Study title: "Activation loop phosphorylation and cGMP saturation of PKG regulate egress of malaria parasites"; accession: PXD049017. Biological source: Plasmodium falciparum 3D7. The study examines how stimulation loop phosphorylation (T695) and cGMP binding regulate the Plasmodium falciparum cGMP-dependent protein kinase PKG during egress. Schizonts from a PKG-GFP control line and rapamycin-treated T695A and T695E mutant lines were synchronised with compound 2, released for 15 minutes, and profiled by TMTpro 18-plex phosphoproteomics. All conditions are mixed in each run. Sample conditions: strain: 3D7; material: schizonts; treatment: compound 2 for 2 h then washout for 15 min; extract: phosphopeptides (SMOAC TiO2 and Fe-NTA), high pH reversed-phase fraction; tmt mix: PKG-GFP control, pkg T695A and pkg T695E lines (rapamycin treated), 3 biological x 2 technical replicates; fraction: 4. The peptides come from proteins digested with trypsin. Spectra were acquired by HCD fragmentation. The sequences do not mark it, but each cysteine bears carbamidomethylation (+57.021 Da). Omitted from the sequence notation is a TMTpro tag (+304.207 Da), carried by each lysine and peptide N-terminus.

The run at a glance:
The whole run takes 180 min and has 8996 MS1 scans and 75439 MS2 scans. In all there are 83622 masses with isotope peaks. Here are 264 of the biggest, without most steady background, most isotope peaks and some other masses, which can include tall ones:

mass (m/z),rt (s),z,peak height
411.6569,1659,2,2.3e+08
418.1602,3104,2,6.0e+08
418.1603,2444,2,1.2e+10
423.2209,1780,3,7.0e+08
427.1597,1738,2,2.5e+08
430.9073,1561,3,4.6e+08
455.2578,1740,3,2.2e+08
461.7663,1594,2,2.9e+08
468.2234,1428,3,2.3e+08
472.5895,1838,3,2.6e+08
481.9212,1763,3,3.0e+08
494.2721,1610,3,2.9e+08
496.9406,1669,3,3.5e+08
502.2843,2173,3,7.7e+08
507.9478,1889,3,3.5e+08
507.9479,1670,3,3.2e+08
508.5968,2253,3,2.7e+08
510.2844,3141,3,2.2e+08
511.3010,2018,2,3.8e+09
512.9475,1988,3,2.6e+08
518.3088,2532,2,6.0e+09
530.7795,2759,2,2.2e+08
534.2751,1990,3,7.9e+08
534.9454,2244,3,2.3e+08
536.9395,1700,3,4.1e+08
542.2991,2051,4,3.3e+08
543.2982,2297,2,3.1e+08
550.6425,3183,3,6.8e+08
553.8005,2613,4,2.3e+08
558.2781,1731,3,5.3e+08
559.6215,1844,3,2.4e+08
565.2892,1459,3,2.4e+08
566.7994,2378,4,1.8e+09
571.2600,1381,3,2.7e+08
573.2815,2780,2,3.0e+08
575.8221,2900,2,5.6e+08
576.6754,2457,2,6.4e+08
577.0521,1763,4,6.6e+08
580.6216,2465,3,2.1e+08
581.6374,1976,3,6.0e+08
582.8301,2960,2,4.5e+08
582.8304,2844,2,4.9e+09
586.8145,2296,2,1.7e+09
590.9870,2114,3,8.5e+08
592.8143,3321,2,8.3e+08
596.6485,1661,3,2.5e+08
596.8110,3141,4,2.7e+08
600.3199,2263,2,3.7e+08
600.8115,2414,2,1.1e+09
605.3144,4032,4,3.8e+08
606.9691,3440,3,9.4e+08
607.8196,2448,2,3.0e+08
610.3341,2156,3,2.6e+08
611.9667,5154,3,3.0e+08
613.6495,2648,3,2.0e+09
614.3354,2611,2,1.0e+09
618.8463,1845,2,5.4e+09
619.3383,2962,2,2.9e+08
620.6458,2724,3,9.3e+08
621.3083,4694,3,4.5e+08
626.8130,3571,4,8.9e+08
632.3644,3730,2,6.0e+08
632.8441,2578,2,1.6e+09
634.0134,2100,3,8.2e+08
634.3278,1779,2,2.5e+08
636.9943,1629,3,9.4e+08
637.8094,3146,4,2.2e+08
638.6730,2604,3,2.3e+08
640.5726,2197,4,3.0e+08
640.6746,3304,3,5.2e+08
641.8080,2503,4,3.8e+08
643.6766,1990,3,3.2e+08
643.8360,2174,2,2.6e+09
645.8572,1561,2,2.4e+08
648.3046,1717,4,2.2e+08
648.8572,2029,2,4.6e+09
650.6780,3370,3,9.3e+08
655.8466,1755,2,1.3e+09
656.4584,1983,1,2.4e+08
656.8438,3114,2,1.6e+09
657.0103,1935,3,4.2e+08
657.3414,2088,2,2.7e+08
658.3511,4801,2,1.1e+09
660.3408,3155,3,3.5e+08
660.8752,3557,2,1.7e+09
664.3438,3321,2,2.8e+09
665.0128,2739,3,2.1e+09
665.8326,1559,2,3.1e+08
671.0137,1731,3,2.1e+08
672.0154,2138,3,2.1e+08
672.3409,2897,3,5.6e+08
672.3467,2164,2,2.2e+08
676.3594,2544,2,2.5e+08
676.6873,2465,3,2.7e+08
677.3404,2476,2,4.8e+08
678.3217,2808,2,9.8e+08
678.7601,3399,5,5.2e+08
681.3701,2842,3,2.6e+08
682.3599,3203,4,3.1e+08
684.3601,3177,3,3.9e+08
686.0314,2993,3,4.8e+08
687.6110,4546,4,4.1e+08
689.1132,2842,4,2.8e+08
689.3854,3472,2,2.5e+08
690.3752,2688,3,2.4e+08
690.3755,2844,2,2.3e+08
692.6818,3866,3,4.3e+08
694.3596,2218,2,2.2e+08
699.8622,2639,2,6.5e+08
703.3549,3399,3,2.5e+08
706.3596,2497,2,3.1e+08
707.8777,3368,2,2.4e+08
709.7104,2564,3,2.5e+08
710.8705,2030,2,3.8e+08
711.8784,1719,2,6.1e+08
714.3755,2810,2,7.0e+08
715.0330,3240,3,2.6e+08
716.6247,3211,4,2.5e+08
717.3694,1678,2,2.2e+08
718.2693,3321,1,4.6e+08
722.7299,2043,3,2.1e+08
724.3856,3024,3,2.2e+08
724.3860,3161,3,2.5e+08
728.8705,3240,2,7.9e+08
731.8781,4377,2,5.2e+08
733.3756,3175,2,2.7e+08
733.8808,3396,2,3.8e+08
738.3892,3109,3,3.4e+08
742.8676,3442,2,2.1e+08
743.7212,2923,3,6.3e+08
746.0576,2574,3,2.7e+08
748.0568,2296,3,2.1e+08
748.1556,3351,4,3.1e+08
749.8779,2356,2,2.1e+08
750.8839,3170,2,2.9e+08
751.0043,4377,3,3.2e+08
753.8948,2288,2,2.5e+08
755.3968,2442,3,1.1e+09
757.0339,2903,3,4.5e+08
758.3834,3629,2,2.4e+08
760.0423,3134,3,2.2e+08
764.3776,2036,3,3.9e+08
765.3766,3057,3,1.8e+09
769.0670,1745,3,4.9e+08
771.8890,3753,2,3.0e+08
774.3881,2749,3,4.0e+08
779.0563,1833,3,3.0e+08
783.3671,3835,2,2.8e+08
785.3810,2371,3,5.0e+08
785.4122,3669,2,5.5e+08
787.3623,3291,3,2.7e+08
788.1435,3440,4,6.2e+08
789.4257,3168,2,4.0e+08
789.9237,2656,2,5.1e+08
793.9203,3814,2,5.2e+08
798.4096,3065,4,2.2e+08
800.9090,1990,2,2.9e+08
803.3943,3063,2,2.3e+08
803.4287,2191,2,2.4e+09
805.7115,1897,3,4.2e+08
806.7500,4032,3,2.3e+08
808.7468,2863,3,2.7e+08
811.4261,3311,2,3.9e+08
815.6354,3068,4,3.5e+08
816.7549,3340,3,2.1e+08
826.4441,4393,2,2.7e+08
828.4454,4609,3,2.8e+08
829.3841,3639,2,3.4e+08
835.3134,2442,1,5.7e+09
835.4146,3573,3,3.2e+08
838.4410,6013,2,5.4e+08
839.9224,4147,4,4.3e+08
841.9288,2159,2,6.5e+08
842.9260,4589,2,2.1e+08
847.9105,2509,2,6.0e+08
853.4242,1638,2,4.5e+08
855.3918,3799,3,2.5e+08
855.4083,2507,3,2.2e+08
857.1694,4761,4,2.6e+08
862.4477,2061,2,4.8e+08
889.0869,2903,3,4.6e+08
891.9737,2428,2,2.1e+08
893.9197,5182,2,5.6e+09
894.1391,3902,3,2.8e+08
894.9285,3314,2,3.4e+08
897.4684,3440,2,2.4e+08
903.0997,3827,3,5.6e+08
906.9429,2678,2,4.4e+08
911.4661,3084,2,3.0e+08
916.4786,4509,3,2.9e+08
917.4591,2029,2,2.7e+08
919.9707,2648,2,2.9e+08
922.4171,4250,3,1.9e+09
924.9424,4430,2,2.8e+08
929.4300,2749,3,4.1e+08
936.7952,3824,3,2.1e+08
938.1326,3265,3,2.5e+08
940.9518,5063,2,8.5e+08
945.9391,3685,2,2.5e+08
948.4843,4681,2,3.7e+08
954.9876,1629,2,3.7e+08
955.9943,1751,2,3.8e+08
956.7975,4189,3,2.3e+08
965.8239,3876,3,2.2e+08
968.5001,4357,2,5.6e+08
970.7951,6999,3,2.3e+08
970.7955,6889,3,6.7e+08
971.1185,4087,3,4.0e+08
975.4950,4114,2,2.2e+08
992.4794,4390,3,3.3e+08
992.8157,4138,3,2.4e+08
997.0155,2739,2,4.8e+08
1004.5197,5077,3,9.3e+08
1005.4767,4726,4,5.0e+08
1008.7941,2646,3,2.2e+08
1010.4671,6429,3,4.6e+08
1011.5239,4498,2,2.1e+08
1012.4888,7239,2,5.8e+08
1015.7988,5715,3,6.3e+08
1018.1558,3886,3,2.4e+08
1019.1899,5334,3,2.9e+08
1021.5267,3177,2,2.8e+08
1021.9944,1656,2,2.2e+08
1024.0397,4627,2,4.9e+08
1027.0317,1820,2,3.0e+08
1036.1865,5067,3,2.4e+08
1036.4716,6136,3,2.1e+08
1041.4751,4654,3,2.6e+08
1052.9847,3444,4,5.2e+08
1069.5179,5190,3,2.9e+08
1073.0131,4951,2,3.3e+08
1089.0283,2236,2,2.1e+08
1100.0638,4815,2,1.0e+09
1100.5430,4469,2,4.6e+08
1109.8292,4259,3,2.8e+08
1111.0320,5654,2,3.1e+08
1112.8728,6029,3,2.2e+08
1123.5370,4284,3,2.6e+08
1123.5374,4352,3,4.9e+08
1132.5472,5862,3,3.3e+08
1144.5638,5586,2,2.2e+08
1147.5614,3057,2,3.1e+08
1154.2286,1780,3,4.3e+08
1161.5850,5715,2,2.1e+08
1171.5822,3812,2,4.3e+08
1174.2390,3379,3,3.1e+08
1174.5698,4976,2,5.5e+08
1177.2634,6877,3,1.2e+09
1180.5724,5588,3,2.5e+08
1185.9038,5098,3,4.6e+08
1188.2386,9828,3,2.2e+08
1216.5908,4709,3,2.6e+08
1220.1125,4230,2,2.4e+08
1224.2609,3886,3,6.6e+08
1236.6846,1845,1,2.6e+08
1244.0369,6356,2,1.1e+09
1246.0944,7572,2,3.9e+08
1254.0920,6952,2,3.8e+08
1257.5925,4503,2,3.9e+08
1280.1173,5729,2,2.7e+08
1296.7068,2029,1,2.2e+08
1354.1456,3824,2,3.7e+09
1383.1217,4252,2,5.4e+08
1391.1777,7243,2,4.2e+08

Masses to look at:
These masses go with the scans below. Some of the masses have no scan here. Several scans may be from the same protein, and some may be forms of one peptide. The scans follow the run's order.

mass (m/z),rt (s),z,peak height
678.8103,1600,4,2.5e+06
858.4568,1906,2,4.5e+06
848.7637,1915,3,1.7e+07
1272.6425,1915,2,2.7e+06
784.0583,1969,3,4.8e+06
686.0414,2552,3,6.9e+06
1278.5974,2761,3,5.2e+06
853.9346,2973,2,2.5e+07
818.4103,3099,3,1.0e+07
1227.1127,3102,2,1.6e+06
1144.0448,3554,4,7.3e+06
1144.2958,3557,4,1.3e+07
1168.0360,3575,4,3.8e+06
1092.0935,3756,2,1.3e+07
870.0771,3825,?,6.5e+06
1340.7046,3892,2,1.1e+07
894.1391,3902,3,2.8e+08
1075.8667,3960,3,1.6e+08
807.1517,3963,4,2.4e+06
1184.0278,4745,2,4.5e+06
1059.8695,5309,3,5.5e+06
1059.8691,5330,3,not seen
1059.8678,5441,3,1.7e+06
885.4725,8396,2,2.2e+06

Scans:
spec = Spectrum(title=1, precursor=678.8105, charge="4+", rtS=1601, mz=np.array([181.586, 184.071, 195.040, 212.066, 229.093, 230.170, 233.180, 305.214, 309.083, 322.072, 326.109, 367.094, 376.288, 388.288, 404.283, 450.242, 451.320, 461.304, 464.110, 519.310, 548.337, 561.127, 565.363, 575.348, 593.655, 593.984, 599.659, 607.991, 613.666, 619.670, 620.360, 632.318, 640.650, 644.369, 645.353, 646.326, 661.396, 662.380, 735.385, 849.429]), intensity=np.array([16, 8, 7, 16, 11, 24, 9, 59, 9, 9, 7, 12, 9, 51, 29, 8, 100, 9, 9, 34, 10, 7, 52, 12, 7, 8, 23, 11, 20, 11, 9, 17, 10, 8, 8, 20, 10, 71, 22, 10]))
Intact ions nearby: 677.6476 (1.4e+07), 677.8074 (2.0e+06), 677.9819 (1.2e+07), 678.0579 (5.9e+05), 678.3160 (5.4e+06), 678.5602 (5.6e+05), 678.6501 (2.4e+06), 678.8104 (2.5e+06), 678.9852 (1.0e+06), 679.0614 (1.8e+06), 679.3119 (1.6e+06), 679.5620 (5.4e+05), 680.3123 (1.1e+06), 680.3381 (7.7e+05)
Candidate sequences: none found

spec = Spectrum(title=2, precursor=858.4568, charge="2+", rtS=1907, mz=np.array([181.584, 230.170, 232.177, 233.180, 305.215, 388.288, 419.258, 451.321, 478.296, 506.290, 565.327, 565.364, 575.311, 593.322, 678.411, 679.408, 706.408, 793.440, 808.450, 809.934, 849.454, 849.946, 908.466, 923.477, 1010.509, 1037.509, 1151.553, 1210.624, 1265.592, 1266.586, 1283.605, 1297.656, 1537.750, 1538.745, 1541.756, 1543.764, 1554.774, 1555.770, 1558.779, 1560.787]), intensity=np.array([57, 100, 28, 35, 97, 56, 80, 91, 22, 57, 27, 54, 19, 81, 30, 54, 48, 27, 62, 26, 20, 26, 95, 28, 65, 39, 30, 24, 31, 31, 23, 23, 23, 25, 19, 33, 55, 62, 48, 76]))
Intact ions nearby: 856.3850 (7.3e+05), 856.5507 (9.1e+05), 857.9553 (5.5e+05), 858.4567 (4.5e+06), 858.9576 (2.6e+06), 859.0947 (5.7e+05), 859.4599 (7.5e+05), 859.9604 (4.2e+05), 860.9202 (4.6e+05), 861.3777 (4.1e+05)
Candidate sequences:
#1 NSSLSDENNK [0.99]
From: P-type sodium-transporting ATPase4 (ATP4, A0A143ZZK9)
Explained peaks:
305.215 intact tag
908.466 b(6)
451.321 y(1)
593.322 b(3)
419.258 b(1)
1010.509 y(6)
808.450 y(4)
506.290 b(2)
565.364 y(2)
679.408 y(3)
706.408 b(4)
1037.509 b(7)
1266.586 b(9) M+1
1265.592 b(9)
1151.553 b(8)
678.411 a(4)
923.477 y(5)
565.327 a(3)
793.440 b(5)
849.946 p-17(2+)
1210.624 y(8)
1297.656 y(9)
478.296 a(2)
849.454 p-18(2+)
575.311 b(3)-18

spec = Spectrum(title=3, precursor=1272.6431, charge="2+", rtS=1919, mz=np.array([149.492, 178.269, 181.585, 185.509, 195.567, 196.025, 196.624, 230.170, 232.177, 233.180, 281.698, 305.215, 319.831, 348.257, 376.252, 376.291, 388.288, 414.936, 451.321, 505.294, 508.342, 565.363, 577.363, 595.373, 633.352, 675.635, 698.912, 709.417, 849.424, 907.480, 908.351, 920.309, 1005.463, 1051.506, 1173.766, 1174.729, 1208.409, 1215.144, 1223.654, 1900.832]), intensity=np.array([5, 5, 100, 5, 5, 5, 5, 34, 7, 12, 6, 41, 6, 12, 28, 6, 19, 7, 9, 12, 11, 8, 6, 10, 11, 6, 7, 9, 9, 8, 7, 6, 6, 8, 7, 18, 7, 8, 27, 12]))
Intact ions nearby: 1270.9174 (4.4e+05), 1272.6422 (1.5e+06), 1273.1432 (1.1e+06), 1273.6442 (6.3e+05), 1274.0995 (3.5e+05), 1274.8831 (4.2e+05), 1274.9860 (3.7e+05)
Candidate sequences:
#1 AEQSENSGKS(ph)ENSGK [0.90]
#2 AEQSENS(ph)GKSENSGK [0.05]
From: DnaJ protein, putative (PF3D7_1473200, Q8IKA6)
Explained peaks for the leading candidate:
305.215 intact tag
376.252 b(1)
1223.654 p-98(2+)
348.257 a(1)
505.294 b(2)
508.342 y(2)
633.352 b(3)
595.373 y(3)
451.321 y(1)
709.417 y(4)
849.424 b(5)
907.480 y(6)-98
698.912 y(8)-98(2+)
1005.463 y(6)
577.363 y(3)-18

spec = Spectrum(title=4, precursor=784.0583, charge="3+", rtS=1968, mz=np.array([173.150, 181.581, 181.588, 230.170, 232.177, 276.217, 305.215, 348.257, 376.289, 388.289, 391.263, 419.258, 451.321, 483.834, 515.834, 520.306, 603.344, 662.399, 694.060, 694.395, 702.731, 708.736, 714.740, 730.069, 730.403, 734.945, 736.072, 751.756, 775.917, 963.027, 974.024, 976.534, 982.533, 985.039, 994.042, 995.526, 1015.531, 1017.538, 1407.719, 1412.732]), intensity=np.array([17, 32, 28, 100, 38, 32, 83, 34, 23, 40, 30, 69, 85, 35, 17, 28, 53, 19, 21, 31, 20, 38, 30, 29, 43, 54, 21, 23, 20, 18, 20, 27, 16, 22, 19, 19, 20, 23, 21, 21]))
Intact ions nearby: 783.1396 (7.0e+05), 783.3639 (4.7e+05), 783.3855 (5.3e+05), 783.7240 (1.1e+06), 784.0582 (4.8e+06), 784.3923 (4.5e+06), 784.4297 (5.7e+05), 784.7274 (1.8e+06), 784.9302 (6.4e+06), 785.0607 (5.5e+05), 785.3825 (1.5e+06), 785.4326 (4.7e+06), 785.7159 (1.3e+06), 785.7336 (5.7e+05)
Candidate sequences:
#1 NTT(ph)M(ox)DQNDM(ox)KK [0.98]
From: P-type sodium-transporting ATPase4 (ATP4, A0A143ZZK9)
Explained peaks:
451.321 y(1)
305.215 intact tag
419.258 b(1)
603.344 b(3)-98
483.834 y(3)-64(2+)
694.395 y(6)(2+)
391.263 a(1)
520.306 b(2)
662.399 y(6)-64(2+)
515.834 y(3)(2+)

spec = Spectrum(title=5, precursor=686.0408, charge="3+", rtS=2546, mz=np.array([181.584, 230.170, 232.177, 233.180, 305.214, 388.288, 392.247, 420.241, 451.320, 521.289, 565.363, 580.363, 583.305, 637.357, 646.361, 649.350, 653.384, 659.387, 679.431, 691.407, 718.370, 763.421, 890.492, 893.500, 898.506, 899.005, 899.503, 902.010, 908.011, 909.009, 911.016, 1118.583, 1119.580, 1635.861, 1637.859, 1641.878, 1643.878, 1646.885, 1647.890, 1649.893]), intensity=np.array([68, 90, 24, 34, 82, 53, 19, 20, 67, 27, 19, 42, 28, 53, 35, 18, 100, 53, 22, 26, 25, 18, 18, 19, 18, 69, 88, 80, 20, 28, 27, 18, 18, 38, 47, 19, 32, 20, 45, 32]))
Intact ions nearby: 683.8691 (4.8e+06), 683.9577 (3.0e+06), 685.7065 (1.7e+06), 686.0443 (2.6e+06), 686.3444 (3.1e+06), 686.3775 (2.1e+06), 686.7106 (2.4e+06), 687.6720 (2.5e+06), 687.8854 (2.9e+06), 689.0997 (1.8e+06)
Candidate sequences:
#1 SEQS(ph)EKVEK [0.99]
From: DnaJ protein, putative (PF3D7_1473200, Q8IKA6)
Explained peaks:
653.384 p-98(3+)
305.214 intact tag
451.320 y(1)
580.363 y(2)
521.289 b(2)
718.370 b(4)-98
679.431 y(3)
392.247 b(1)
649.350 b(3)

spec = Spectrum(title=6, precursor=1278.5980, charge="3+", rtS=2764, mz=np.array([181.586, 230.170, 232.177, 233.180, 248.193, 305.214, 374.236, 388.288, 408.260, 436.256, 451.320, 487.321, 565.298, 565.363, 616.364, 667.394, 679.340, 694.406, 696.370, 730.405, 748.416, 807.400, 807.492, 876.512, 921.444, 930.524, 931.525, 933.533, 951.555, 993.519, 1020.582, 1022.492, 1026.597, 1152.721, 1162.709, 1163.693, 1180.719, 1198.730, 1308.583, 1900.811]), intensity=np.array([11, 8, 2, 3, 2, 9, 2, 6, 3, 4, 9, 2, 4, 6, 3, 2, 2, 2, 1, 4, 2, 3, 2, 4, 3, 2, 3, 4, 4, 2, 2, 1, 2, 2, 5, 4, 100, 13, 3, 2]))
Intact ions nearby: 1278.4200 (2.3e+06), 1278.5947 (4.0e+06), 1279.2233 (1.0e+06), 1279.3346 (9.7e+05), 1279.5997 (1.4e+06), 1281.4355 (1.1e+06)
Candidate sequences:
#1 MENQNTGNDVNSGNSENAEKS(ph)EQSEK at M+1 [0.65]
#2 MENQNTGNDVNSGNS(ph)ENAEKSEQSEK at M+1 [0.10]
#3 MENQNTGNDVNS(ph)GNSENAEKSEQSEK at M+1 [0.10]
#4 something unlisted [0.15]
From: DnaJ protein, putative (PF3D7_1473200, Q8IKA6)
Explained peaks for the leading candidate:
305.214 intact tag
451.320 y(1)
436.256 b(1)
565.298 b(2)
1308.583 b(9)
921.444 b(5)
408.260 a(1)
807.400 b(4)
679.340 b(3)
667.394 y(3)
993.519 y(6)-98
1022.492 b(6)

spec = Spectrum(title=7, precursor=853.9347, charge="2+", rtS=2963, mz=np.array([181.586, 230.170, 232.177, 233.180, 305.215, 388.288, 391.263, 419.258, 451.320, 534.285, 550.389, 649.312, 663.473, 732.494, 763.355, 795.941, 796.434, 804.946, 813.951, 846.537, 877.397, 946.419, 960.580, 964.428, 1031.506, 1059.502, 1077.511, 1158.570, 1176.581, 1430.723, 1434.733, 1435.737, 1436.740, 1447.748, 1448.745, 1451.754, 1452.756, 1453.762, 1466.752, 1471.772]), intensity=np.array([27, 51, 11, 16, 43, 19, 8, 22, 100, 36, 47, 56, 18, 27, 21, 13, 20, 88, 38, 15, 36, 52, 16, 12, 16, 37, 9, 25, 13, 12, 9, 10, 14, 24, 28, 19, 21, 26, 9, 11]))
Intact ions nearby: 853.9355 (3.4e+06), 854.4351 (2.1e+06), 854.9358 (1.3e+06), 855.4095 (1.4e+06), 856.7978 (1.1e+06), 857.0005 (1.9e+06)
Candidate sequences:
#1 NDDNNS(ph)IVK [0.99]
From: P-type sodium-transporting ATPase4 (ATP4, A0A143ZZK9)
Explained peaks:
451.320 y(1)
804.946 p-98(2+)
649.312 b(3)
946.419 b(6)-98
550.389 y(2)
305.215 intact tag
1059.502 b(7)-98
534.285 b(2)
877.397 b(5)
732.494 y(4)-98
1158.570 b(8)-98
419.258 b(1)
763.355 b(4)
663.473 y(3)
960.580 y(6)-98
846.537 y(5)-98
391.263 a(1)

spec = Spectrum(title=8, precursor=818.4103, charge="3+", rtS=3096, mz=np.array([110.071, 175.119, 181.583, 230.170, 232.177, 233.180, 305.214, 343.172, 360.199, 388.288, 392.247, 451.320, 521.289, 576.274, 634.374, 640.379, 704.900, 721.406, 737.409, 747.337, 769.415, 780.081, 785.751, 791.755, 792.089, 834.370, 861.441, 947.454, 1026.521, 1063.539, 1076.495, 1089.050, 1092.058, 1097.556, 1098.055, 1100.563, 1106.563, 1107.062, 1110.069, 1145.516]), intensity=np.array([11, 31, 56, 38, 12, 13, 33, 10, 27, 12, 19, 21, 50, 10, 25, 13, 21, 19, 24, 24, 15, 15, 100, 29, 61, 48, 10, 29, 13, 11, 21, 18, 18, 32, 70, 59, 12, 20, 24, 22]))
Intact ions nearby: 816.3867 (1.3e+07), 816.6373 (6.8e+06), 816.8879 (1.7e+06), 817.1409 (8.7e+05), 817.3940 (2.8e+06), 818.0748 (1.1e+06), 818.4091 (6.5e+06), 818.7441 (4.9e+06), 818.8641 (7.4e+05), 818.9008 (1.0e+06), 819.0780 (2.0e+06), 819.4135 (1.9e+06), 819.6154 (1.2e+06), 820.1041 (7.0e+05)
Candidate sequences:
#1 SEISGKS(ph)EISGNSENAR [0.99]
From: DnaJ protein, putative (PF3D7_1473200, Q8IKA6)
Explained peaks:
785.751 p-98(3+)
521.289 b(2)
834.370 y(8)
305.214 intact tag
175.119 y(1)
947.454 y(9)
360.199 y(3)
634.374 b(3)
747.337 y(7)
1145.516 y(11)-98
704.900 b(8)-98(2+)
1076.495 y(10)
392.247 b(1)
721.406 b(4)
640.379 b(7)-98(2+)
861.441 y(14)-98(2+)
576.274 y(5)
343.172 y(3)-17

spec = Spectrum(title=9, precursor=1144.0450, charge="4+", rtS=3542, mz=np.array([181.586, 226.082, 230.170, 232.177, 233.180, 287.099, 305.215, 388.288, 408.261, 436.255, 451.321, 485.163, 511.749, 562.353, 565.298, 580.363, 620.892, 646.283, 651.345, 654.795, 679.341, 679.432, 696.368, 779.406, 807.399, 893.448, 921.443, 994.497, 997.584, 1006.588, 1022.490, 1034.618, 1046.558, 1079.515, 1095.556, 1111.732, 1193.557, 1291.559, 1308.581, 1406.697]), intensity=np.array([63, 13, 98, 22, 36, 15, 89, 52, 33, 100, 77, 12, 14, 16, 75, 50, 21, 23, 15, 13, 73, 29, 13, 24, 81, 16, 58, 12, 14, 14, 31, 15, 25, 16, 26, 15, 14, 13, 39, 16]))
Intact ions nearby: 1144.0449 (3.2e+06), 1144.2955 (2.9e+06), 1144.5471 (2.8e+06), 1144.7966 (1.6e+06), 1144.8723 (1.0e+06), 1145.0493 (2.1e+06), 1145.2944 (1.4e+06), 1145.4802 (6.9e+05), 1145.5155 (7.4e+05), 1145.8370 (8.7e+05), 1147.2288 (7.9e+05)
Candidate sequences:
#1 MENQNTGNDVNS(ph)GNSENAEKS(ph)EQSEKVEK [0.15]
#2 MENQNTGNDVNS(ph)GNS(ph)ENAEKSEQSEKVEK [0.15]
#3 MENQNTGNDVNSGNS(ph)ENAEKS(ph)EQSEKVEK [0.15]
#4 MENQNTGNDVNS(ph)GNSENAEKSEQS(ph)EKVEK [0.15]
#5 something unlisted [0.40]
From: DnaJ protein, putative (PF3D7_1473200, Q8IKA6), if the peptide is right
Explained peaks for the leading candidate:
436.255 b(1)
305.215 intact tag
807.399 b(4)
451.321 y(1)
565.298 b(2)
679.341 b(3)
921.443 b(5)
580.363 y(2)
1308.581 b(9)
408.261 a(1)
1022.490 b(6)
679.432 y(3)
779.406 a(4)
620.892 y(5)(2+)
1079.515 b(7)
562.353 y(2)-18
893.448 a(5)
1111.732 y(4)
287.099 int(GND)
651.345 a(3)
1193.557 b(8)
1291.559 b(9)-17
994.497 a(6)

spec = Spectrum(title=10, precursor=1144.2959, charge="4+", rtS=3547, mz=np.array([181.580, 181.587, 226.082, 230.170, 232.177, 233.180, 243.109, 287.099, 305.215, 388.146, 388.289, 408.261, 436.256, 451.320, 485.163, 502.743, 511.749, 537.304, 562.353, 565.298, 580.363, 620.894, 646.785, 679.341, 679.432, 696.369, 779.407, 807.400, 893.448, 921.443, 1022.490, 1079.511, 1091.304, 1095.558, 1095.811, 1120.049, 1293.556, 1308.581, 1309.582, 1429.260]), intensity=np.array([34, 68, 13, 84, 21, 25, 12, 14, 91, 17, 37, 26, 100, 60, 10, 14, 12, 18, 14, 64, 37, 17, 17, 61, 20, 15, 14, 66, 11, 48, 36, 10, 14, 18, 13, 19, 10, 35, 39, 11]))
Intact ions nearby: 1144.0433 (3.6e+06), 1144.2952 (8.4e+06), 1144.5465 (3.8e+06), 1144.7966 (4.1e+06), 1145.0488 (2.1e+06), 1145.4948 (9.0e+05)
Candidate sequences:
#1 MENQNTGNDVNS(ph)GNSENAEKSEQS(ph)EKVEK at M+1 [0.15]
#2 MENQNTGNDVNSGNS(ph)ENAEKSEQS(ph)EKVEK at M+1 [0.15]
#3 MENQNTGNDVNSGNSENAEKS(ph)EQS(ph)EKVEK at M+1 [0.15]
#4 MENQNTGNDVNS(ph)GNSENAEKS(ph)EQSEKVEK at M+1 [0.15]
#5 something unlisted [0.40]
From: DnaJ protein, putative (PF3D7_1473200, Q8IKA6), if the peptide is right
Explained peaks for the leading candidate:
436.256 b(1)
305.215 intact tag
807.400 b(4)
565.298 b(2)
679.341 b(3)
451.320 y(1)
921.443 b(5)
1309.582 b(9) M+1
580.363 y(2)
1022.490 b(6)
1308.581 b(9)
408.261 a(1)
679.432 y(3)
537.304 a(2)
620.894 y(5)(2+)
388.146 int(TGND)
287.099 int(GND)
779.407 a(4)
562.353 y(2)-18
243.109 int(NQ)
893.448 a(5)
1079.511 b(7)

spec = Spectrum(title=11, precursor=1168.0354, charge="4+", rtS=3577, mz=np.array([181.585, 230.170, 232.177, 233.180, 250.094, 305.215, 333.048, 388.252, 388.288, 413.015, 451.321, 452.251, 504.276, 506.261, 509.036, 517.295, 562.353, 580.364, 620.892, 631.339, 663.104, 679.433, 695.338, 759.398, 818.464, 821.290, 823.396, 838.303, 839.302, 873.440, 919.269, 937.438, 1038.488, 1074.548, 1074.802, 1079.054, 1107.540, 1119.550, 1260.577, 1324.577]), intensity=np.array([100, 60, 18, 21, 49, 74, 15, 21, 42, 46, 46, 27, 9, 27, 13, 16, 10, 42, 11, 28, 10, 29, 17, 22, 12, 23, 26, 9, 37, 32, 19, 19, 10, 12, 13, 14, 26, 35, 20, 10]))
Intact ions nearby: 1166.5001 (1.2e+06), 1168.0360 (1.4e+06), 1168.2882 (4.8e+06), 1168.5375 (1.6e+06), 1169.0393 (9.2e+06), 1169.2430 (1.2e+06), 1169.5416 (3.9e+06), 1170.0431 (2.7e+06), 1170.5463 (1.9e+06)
Candidate sequences:
#1 M(ox)ENQNTGNDVNS(ph)GNS(ph)ENAEKSEQS(ph)EKVEK [0.20]
#2 M(ox)ENQNTGNDVNS(ph)GNSENAEKS(ph)EQS(ph)EKVEK [0.20]
#3 M(ox)ENQNTGNDVNSGNS(ph)ENAEKS(ph)EQS(ph)EKVEK [0.20]
#4 M(ox)ENQNTGNDVNS(ph)GNS(ph)ENAEKS(ph)EQSEKVEK [0.20]
#5 something unlisted [0.20]
From: DnaJ protein, putative (PF3D7_1473200, Q8IKA6)
Explained peaks for the leading candidate:
305.215 intact tag
451.321 y(1)
580.364 y(2)
873.440 b(5)-64
679.433 y(3)
631.339 b(3)-64
452.251 b(1)
823.396 b(4)
759.398 b(4)-64
1260.577 b(9)-64
937.438 b(5)
695.338 b(3)
517.295 b(2)-64
620.892 y(5)(2+)
562.353 y(2)-18
1038.488 b(6)
1324.577 b(9)

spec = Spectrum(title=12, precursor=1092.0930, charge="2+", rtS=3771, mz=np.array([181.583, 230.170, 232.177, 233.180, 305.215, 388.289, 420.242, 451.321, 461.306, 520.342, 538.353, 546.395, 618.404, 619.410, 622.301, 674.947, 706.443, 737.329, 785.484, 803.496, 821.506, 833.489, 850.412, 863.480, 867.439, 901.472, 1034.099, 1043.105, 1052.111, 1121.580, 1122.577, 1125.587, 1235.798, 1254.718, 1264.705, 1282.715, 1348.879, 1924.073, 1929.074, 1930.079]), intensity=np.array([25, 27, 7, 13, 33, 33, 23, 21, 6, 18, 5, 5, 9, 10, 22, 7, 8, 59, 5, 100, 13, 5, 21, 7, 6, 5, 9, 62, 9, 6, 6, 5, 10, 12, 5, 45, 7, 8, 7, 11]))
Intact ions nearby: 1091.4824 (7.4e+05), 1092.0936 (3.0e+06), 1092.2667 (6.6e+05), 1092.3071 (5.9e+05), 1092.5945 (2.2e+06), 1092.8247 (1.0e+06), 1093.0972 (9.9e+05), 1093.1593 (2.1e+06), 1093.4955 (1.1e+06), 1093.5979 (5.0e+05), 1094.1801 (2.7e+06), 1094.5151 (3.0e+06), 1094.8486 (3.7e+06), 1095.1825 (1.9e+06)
Candidate sequences:
#1 DSDDIKPSVS(ph)K [0.75]
#2 DSDDIKPS(ph)VSK [0.20]
From: P-type sodium-transporting ATPase4 (ATP4, A0A143ZZK9)
Explained peaks for the leading candidate:
803.496 y(5)-98
1043.105 p-98(2+)
737.329 b(4)
1282.715 b(6)
305.215 intact tag
420.242 b(1)
622.301 b(3)
451.321 y(1)
850.412 b(5)
520.342 y(2)-98
1254.718 a(6)
619.410 y(3)-98
1235.798 y(6)-98
618.404 y(6)-98(2+)
706.443 y(4)-98
1348.879 y(7)-98
674.947 y(7)-98(2+)
546.395 int(IK)
833.489 y(10)-98(2+)
901.472 y(5)
1264.705 b(6)-18

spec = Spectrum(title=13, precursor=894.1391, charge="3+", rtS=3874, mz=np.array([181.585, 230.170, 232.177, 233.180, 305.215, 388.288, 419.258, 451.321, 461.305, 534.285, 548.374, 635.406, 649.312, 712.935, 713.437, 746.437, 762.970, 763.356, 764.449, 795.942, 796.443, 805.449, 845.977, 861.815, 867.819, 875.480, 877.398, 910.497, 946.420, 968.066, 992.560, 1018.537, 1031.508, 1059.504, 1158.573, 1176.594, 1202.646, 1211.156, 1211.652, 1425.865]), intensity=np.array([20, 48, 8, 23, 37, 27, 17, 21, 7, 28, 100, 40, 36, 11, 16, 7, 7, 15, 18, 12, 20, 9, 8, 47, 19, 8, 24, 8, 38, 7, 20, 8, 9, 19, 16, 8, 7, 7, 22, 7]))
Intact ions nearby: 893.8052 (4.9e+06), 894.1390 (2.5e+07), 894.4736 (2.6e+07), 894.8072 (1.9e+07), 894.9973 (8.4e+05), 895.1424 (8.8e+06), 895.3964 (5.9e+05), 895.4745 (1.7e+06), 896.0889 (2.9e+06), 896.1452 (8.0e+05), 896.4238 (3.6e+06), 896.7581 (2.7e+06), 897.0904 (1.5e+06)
Relative to scan 7, the neutral mass is about 973.54 Da heavier. The peaks in common include that scan's b(1), b(2), b(3), b(4), b(5) and y(1).
Candidate sequences:
#1 NDDNNS(ph)IVKVEESPK [0.99]
From: P-type sodium-transporting ATPase4 (ATP4, A0A143ZZK9)
Explained peaks:
548.374 y(2)
635.406 y(3)
946.420 b(6)-98
305.215 intact tag
649.312 b(3)
534.285 b(2)
877.398 b(5)
451.321 y(1)
796.443 b(9)-98(2+) M+1
992.560 y(6)
1059.504 b(7)-98
764.449 y(4)
419.258 b(1)
1158.573 b(8)-98
713.437 y(7)(2+) M+1
763.356 b(4)
795.942 b(9)-98(2+)
712.935 y(7)(2+)
875.480 y(5)-18
746.437 y(4)-18

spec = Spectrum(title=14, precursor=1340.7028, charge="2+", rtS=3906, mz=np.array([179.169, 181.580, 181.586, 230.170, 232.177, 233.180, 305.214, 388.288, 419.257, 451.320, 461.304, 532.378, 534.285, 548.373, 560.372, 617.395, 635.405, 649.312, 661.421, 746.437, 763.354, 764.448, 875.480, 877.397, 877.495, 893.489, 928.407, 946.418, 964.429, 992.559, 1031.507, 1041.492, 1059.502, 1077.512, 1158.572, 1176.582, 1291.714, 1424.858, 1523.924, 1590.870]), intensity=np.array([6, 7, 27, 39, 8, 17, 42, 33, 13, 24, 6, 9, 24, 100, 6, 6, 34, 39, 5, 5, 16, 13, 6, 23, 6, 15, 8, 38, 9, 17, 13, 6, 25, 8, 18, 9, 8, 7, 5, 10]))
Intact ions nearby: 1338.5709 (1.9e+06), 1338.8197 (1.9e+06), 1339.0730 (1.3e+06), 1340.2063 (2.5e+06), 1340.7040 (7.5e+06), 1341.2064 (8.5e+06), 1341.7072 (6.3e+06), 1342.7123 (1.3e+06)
Same neutral mass as scan 13, at another charge. The peaks in common include scan 13's b(3), b(4), b(5), y(1), y(2), y(3), y(4) and y(6).
Candidate sequences:
#1 NDDNNS(ph)IVKVEESPK [0.99]
From: P-type sodium-transporting ATPase4 (ATP4, A0A143ZZK9)
Explained peaks:
548.373 y(2)
305.214 intact tag
649.312 b(3)
946.418 b(6)-98
635.405 y(3)
1059.502 b(7)-98
451.320 y(1)
534.285 b(2)
877.397 b(5)
1158.572 b(8)-98
992.559 y(6)
763.354 b(4)
893.489 y(5)
419.257 b(1)
764.448 y(4)
1590.870 b(9)-98
532.378 int(VK)
1291.714 p-98(2+)
1424.858 y(7)
617.395 y(3)-18
875.480 y(5)-18
746.437 y(4)-18
1523.924 y(8)
661.421 int(KVE)

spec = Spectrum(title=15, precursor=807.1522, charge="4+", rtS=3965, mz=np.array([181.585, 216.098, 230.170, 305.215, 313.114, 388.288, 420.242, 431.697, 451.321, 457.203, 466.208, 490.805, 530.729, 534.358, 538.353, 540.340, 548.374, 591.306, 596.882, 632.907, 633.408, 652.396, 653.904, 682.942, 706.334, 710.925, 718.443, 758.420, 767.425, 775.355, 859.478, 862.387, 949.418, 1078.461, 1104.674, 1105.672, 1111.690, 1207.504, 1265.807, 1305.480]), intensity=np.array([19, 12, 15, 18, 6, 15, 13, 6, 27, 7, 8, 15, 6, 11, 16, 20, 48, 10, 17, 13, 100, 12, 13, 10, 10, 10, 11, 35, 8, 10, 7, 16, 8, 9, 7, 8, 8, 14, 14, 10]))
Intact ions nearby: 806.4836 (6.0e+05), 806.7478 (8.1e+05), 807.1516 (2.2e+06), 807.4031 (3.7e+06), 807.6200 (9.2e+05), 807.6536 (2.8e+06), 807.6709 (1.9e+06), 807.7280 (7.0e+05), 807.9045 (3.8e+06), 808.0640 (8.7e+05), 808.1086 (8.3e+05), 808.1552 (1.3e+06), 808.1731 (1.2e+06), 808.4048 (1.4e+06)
Candidate sequences:
#1 KNEVLNNS(ph)NNVEDGDNENSK [0.90]
From: P-type sodium-transporting ATPase4 (ATP4, A0A143ZZK9)
Explained peaks:
451.321 y(1)
540.340 b(4)(2+)
305.215 intact tag
596.882 b(5)(2+)
538.353 y(2)
490.805 b(3)(2+)
653.904 b(6)(2+)
652.396 y(3)
710.925 b(7)(2+)
859.478 b(10)-98(2+)
457.203 int(NNVE)

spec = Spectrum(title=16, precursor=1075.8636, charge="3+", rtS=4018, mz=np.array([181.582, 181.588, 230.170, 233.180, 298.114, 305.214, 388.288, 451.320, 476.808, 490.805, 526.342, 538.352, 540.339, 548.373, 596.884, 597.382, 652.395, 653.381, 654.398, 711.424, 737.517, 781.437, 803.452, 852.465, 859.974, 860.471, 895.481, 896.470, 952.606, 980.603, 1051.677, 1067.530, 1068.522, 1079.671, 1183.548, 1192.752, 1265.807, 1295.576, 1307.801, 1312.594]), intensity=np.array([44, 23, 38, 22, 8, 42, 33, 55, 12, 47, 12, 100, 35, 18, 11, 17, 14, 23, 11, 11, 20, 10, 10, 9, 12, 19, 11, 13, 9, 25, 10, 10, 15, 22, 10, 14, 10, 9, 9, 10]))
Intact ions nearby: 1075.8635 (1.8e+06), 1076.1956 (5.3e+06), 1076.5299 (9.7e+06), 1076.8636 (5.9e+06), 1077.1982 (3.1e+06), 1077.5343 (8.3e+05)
Same neutral mass as scan 15, at another charge. The peaks in common include scan 15's b(3)(2+), b(4)(2+), b(5)(2+), y(1), y(2) and y(3).
Candidate sequences:
#1 KNEVLNNS(ph)NNVEDGDNENSK [0.99]
From: P-type sodium-transporting ATPase4 (ATP4, A0A143ZZK9)
Explained peaks:
538.352 y(2)
451.320 y(1)
490.805 b(3)(2+)
305.214 intact tag
540.339 b(4)(2+)
980.603 b(3)
1079.671 b(4)
737.517 b(1)
652.395 y(3)
1192.752 b(5)
895.481 y(5)
596.884 b(5)(2+)
1051.677 a(4)
1067.530 y(7)
781.437 y(4)
952.606 a(3)

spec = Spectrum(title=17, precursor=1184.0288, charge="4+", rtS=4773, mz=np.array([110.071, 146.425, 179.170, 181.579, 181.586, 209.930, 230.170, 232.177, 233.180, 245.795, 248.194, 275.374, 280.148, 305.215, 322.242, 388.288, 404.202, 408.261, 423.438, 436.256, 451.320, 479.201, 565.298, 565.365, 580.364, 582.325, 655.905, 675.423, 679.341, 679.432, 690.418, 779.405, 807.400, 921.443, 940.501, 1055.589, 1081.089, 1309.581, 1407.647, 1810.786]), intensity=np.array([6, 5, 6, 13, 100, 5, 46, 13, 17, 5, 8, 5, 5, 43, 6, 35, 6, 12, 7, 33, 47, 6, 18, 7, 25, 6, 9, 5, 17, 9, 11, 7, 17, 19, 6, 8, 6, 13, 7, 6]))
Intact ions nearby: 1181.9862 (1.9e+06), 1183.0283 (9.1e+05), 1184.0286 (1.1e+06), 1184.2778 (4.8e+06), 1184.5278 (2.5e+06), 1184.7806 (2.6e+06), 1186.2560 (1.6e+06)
Candidate sequences:
#1 MENQNTGNDVNS(ph)GNS(ph)ENAEKS(ph)EQS(ph)EKVEK [0.40]
#2 MENQNT(ph)GNDVNS(ph)GNS(ph)ENAEKSEQS(ph)EKVEK [0.10]
#3 MENQNT(ph)GNDVNS(ph)GNSENAEKS(ph)EQS(ph)EKVEK [0.10]
#4 MENQNT(ph)GNDVNSGNS(ph)ENAEKS(ph)EQS(ph)EKVEK [0.10]
#5 something unlisted [0.30]
From: DnaJ protein, putative (PF3D7_1473200, Q8IKA6), if the peptide is right
Explained peaks for the leading candidate:
451.320 y(1)
305.215 intact tag
436.256 b(1)
580.364 y(2)
921.443 b(5)
565.298 b(2)
807.400 b(4)
679.341 b(3)
1309.581 y(25)(3+)
408.261 a(1)
679.432 y(3)
1407.647 b(10)
779.405 a(4)

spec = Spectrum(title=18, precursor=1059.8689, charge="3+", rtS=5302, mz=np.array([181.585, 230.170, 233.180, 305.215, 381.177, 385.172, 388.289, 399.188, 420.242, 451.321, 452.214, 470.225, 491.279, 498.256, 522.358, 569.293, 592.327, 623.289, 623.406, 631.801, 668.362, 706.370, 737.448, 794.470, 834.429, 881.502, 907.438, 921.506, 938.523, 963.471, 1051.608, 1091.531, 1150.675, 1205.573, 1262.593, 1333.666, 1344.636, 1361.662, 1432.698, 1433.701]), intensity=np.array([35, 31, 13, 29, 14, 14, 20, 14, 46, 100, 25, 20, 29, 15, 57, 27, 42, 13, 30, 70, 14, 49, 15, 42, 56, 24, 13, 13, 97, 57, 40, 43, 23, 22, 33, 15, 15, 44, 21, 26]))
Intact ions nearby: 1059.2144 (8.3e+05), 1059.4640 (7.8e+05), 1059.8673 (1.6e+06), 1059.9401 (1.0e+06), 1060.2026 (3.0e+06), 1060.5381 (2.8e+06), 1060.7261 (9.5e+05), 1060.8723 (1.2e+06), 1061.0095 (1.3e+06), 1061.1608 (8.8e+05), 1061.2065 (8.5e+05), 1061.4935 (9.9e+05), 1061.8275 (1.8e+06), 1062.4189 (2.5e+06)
Candidate sequences:
#1 DATNQEQNGVALS(ph)SEVVIGSGNTAK [0.50]
#2 DATNQEQNGVALSS(ph)EVVIGSGNTAK [0.50]
From: DnaJ protein, putative (PF3D7_1473200, Q8IKA6)
Explained peaks for the leading candidate:
451.321 y(1)
938.523 y(7)
522.358 y(2)
963.471 b(6)
834.429 b(5)
706.370 b(4)
420.242 b(1)
1361.662 b(10)
1091.531 b(7)
794.470 y(5)
592.327 b(3)
1051.608 y(8)
1262.593 b(9)
623.406 y(3)
491.279 b(2)
305.215 intact tag
1433.701 b(11) M+1
881.502 y(6)
1150.675 y(9)
1205.573 b(8)
1432.698 b(11)
1344.636 b(10)-17
1333.666 a(10)
737.448 y(4)
921.506 y(7)-17

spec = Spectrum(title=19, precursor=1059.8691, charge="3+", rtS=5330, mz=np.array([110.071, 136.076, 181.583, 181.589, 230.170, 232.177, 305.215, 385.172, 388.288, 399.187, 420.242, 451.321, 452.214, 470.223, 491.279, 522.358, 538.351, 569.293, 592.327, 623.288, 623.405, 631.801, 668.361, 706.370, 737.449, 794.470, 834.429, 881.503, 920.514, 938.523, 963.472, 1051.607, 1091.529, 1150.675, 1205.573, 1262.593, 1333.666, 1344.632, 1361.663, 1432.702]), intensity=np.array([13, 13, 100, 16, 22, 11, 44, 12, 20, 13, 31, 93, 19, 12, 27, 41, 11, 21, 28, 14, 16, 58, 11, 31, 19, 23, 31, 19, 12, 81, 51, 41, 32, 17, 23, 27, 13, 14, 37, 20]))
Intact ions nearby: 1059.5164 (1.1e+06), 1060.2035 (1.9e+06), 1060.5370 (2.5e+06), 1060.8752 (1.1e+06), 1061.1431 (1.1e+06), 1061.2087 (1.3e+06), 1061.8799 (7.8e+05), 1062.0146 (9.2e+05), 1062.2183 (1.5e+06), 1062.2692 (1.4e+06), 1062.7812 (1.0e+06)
Candidate sequences:
#1 DATNQEQNGVALS(ph)SEVVIGSGNTAK [0.50]
#2 DATNQEQNGVALSS(ph)EVVIGSGNTAK [0.50]
From: DnaJ protein, putative (PF3D7_1473200, Q8IKA6)
Explained peaks for the leading candidate:
451.321 y(1)
938.523 y(7)
963.472 b(6)
305.215 intact tag
522.358 y(2)
1051.607 y(8)
1361.663 b(10)
1091.529 b(7)
420.242 b(1)
706.370 b(4)
834.429 b(5)
592.327 b(3)
1262.593 b(9)
491.279 b(2)
794.470 y(5)
1205.573 b(8)
1432.702 b(11)
881.503 y(6)
737.449 y(4)
1150.675 y(9)
623.405 y(3)
1344.632 b(10)-17
1333.666 a(10)
920.514 y(7)-18

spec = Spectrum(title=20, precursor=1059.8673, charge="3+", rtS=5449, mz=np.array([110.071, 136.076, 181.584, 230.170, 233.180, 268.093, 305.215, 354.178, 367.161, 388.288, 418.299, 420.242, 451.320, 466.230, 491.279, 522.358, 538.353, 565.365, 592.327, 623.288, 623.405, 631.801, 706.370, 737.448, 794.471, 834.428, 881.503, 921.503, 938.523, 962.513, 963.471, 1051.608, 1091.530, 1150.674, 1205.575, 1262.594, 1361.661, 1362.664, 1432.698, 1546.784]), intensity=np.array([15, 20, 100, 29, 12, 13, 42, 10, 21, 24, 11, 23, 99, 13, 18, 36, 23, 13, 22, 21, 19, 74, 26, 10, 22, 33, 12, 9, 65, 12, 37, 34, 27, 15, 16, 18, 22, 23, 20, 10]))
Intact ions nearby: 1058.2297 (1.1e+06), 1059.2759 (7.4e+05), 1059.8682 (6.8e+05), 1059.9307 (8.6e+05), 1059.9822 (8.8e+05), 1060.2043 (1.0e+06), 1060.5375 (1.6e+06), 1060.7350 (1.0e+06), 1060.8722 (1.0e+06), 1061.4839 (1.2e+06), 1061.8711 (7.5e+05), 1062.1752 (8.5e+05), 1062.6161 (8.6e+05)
Candidate sequences:
#1 DATNQEQNGVALS(ph)SEVVIGSGNTAK [0.50]
#2 DATNQEQNGVALSS(ph)EVVIGSGNTAK [0.50]
From: DnaJ protein, putative (PF3D7_1473200, Q8IKA6)
Explained peaks for the leading candidate:
451.320 y(1)
938.523 y(7)
305.215 intact tag
963.471 b(6)
522.358 y(2)
1051.608 y(8)
834.428 b(5)
1091.530 b(7)
706.370 b(4)
1362.664 b(10) M+1
420.242 b(1)
1361.661 b(10)
794.471 y(5)
592.327 b(3)
1432.698 b(11)
623.405 y(3)
1262.594 b(9)
491.279 b(2)
1205.575 b(8)
1150.674 y(9)
881.503 y(6)
737.448 y(4)
921.503 y(7)-17

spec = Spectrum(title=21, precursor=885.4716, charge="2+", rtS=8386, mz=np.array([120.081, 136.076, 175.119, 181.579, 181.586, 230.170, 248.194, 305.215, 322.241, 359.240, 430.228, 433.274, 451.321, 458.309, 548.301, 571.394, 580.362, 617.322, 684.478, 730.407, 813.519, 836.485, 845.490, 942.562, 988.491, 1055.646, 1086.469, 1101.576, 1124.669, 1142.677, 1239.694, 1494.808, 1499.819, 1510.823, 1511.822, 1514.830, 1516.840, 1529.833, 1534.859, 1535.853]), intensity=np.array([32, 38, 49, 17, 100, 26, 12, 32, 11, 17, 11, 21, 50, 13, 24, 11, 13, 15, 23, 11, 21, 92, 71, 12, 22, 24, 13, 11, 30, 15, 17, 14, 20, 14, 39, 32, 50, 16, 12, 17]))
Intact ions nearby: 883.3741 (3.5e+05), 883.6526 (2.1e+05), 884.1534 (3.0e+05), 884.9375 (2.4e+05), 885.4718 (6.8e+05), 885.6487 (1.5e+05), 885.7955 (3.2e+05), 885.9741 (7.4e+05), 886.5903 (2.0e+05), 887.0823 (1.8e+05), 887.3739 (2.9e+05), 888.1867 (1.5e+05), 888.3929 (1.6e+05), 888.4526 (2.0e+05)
Candidate sequences:
#1 QDS(ph)LEELIVAIR [0.99]
From: DnaJ protein, putative (PF3D7_1473200, Q8IKA6)
Explained peaks:
836.485 p-98(2+)
175.119 y(1)
305.215 intact tag
1124.669 y(10)-98
548.301 b(2)
1055.646 y(9)
684.478 y(6)
988.491 b(6)-98
433.274 b(1)
813.519 y(7)
359.240 y(3)
1239.694 y(11)-98
617.322 b(3)-98
458.309 y(4)
1086.469 b(6)
942.562 y(8)
571.394 y(5)
1101.576 b(7)-98
730.407 b(4)-98

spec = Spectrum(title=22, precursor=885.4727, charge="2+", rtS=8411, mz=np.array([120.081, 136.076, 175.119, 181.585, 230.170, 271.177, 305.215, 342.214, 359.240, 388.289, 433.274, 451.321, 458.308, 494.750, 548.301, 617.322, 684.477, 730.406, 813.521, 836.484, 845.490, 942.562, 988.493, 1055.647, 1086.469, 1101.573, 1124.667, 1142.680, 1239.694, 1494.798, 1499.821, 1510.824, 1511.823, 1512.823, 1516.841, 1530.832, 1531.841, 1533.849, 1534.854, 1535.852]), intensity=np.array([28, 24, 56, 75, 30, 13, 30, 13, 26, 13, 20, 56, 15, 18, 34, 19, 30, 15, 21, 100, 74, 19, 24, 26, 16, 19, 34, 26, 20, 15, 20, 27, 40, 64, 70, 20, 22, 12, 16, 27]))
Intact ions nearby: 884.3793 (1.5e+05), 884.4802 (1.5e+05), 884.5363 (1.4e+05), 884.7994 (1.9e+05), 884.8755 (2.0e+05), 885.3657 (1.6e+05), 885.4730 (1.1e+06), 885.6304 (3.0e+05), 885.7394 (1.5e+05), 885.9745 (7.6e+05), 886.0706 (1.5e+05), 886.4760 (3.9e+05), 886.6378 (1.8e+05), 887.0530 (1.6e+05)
Same precursor as scan 21 and at about the same time. Shared peaks include that scan's b(6), y(1), y(3), y(4), y(6), y(7), y(8) and y(9).
Candidate sequences:
#1 QDS(ph)LEELIVAIR [0.99]
From: DnaJ protein, putative (PF3D7_1473200, Q8IKA6)
Explained peaks:
836.484 p-98(2+)
175.119 y(1)
1124.667 y(10)-98
548.301 b(2)
305.215 intact tag
684.477 y(6)
359.240 y(3)
1055.647 y(9)
988.493 b(6)-98
813.521 y(7)
433.274 b(1)
1239.694 y(11)-98
942.562 y(8)
1101.573 b(7)-98
617.322 b(3)-98
1086.469 b(6)
730.406 b(4)-98
458.308 y(4)
271.177 y(2)-17
342.214 y(3)-17

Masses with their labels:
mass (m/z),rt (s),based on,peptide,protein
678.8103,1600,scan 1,unassigned,-
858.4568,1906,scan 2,NSSLSDENNK,ATP4
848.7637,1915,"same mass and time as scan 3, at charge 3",AEQSENSGKS(ph)ENSGK (site uncertain),"DnaJ protein, putative (Q8IKA6)"
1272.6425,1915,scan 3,AEQSENSGKS(ph)ENSGK (site uncertain),"DnaJ protein, putative (Q8IKA6)"
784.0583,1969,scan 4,NTT(ph)M(ox)DQNDM(ox)KK,ATP4
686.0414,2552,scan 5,SEQS(ph)EKVEK,"DnaJ protein, putative (Q8IKA6)"
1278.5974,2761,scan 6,MENQNTGNDVNSGNSENAEKS(ph)EQSEK at M+1 (site uncertain),"DnaJ protein, putative (Q8IKA6)"
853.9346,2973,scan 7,NDDNNS(ph)IVK,ATP4
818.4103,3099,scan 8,SEISGKS(ph)EISGNSENAR,"DnaJ protein, putative (Q8IKA6)"
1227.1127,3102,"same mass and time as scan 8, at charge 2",SEISGKS(ph)EISGNSENAR,"DnaJ protein, putative (Q8IKA6)"
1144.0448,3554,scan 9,MENQNTGNDVNS(ph)GNSENAEKS(ph)EQSEKVEK (only a guess),"DnaJ protein, putative (Q8IKA6), if the peptide is right"
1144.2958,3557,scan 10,MENQNTGNDVNS(ph)GNSENAEKSEQS(ph)EKVEK at M+1 (only a guess),"DnaJ protein, putative (Q8IKA6), if the peptide is right"
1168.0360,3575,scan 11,M(ox)ENQNTGNDVNS(ph)GNS(ph)ENAEKSEQS(ph)EKVEK (site uncertain),"DnaJ protein, putative (Q8IKA6)"
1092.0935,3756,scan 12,DSDDIKPSVS(ph)K (site uncertain),ATP4
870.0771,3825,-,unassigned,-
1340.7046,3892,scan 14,NDDNNS(ph)IVKVEESPK,ATP4
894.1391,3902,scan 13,NDDNNS(ph)IVKVEESPK,ATP4
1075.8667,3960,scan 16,KNEVLNNS(ph)NNVEDGDNENSK,ATP4
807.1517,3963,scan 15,KNEVLNNS(ph)NNVEDGDNENSK,ATP4
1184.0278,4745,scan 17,MENQNTGNDVNS(ph)GNS(ph)ENAEKS(ph)EQS(ph)EKVEK (only a guess),"DnaJ protein, putative (Q8IKA6), if the peptide is right"
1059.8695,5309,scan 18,DATNQEQNGVALS(ph)SEVVIGSGNTAK (site uncertain),"DnaJ protein, putative (Q8IKA6)"
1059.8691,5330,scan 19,DATNQEQNGVALS(ph)SEVVIGSGNTAK (site uncertain),"DnaJ protein, putative (Q8IKA6)"
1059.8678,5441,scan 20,DATNQEQNGVALS(ph)SEVVIGSGNTAK (site uncertain),"DnaJ protein, putative (Q8IKA6)"
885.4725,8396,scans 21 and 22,QDS(ph)LEELIVAIR,"DnaJ protein, putative (Q8IKA6)"

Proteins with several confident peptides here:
- Scans 2, 4, 7, 12, 13, 14, 15 and 16: 6 peptides of P-type sodium-transporting ATPase4 (ATP4, A0A143ZZK9). These scans cover residues 19-29, 44-54, 62-81, 98-112 and 472-481 of its 1264 residues.
- Scans 3, 5, 6, 8, 11, 18, 19, 20, 21 and 22: 7 peptides of DnaJ protein, putative (PF3D7_1473200, Q8IKA6). These scans cover residues 55-108, 112-143 and 384-395 of its 454 residues. Scans 9, 10 and 17 may belong here too.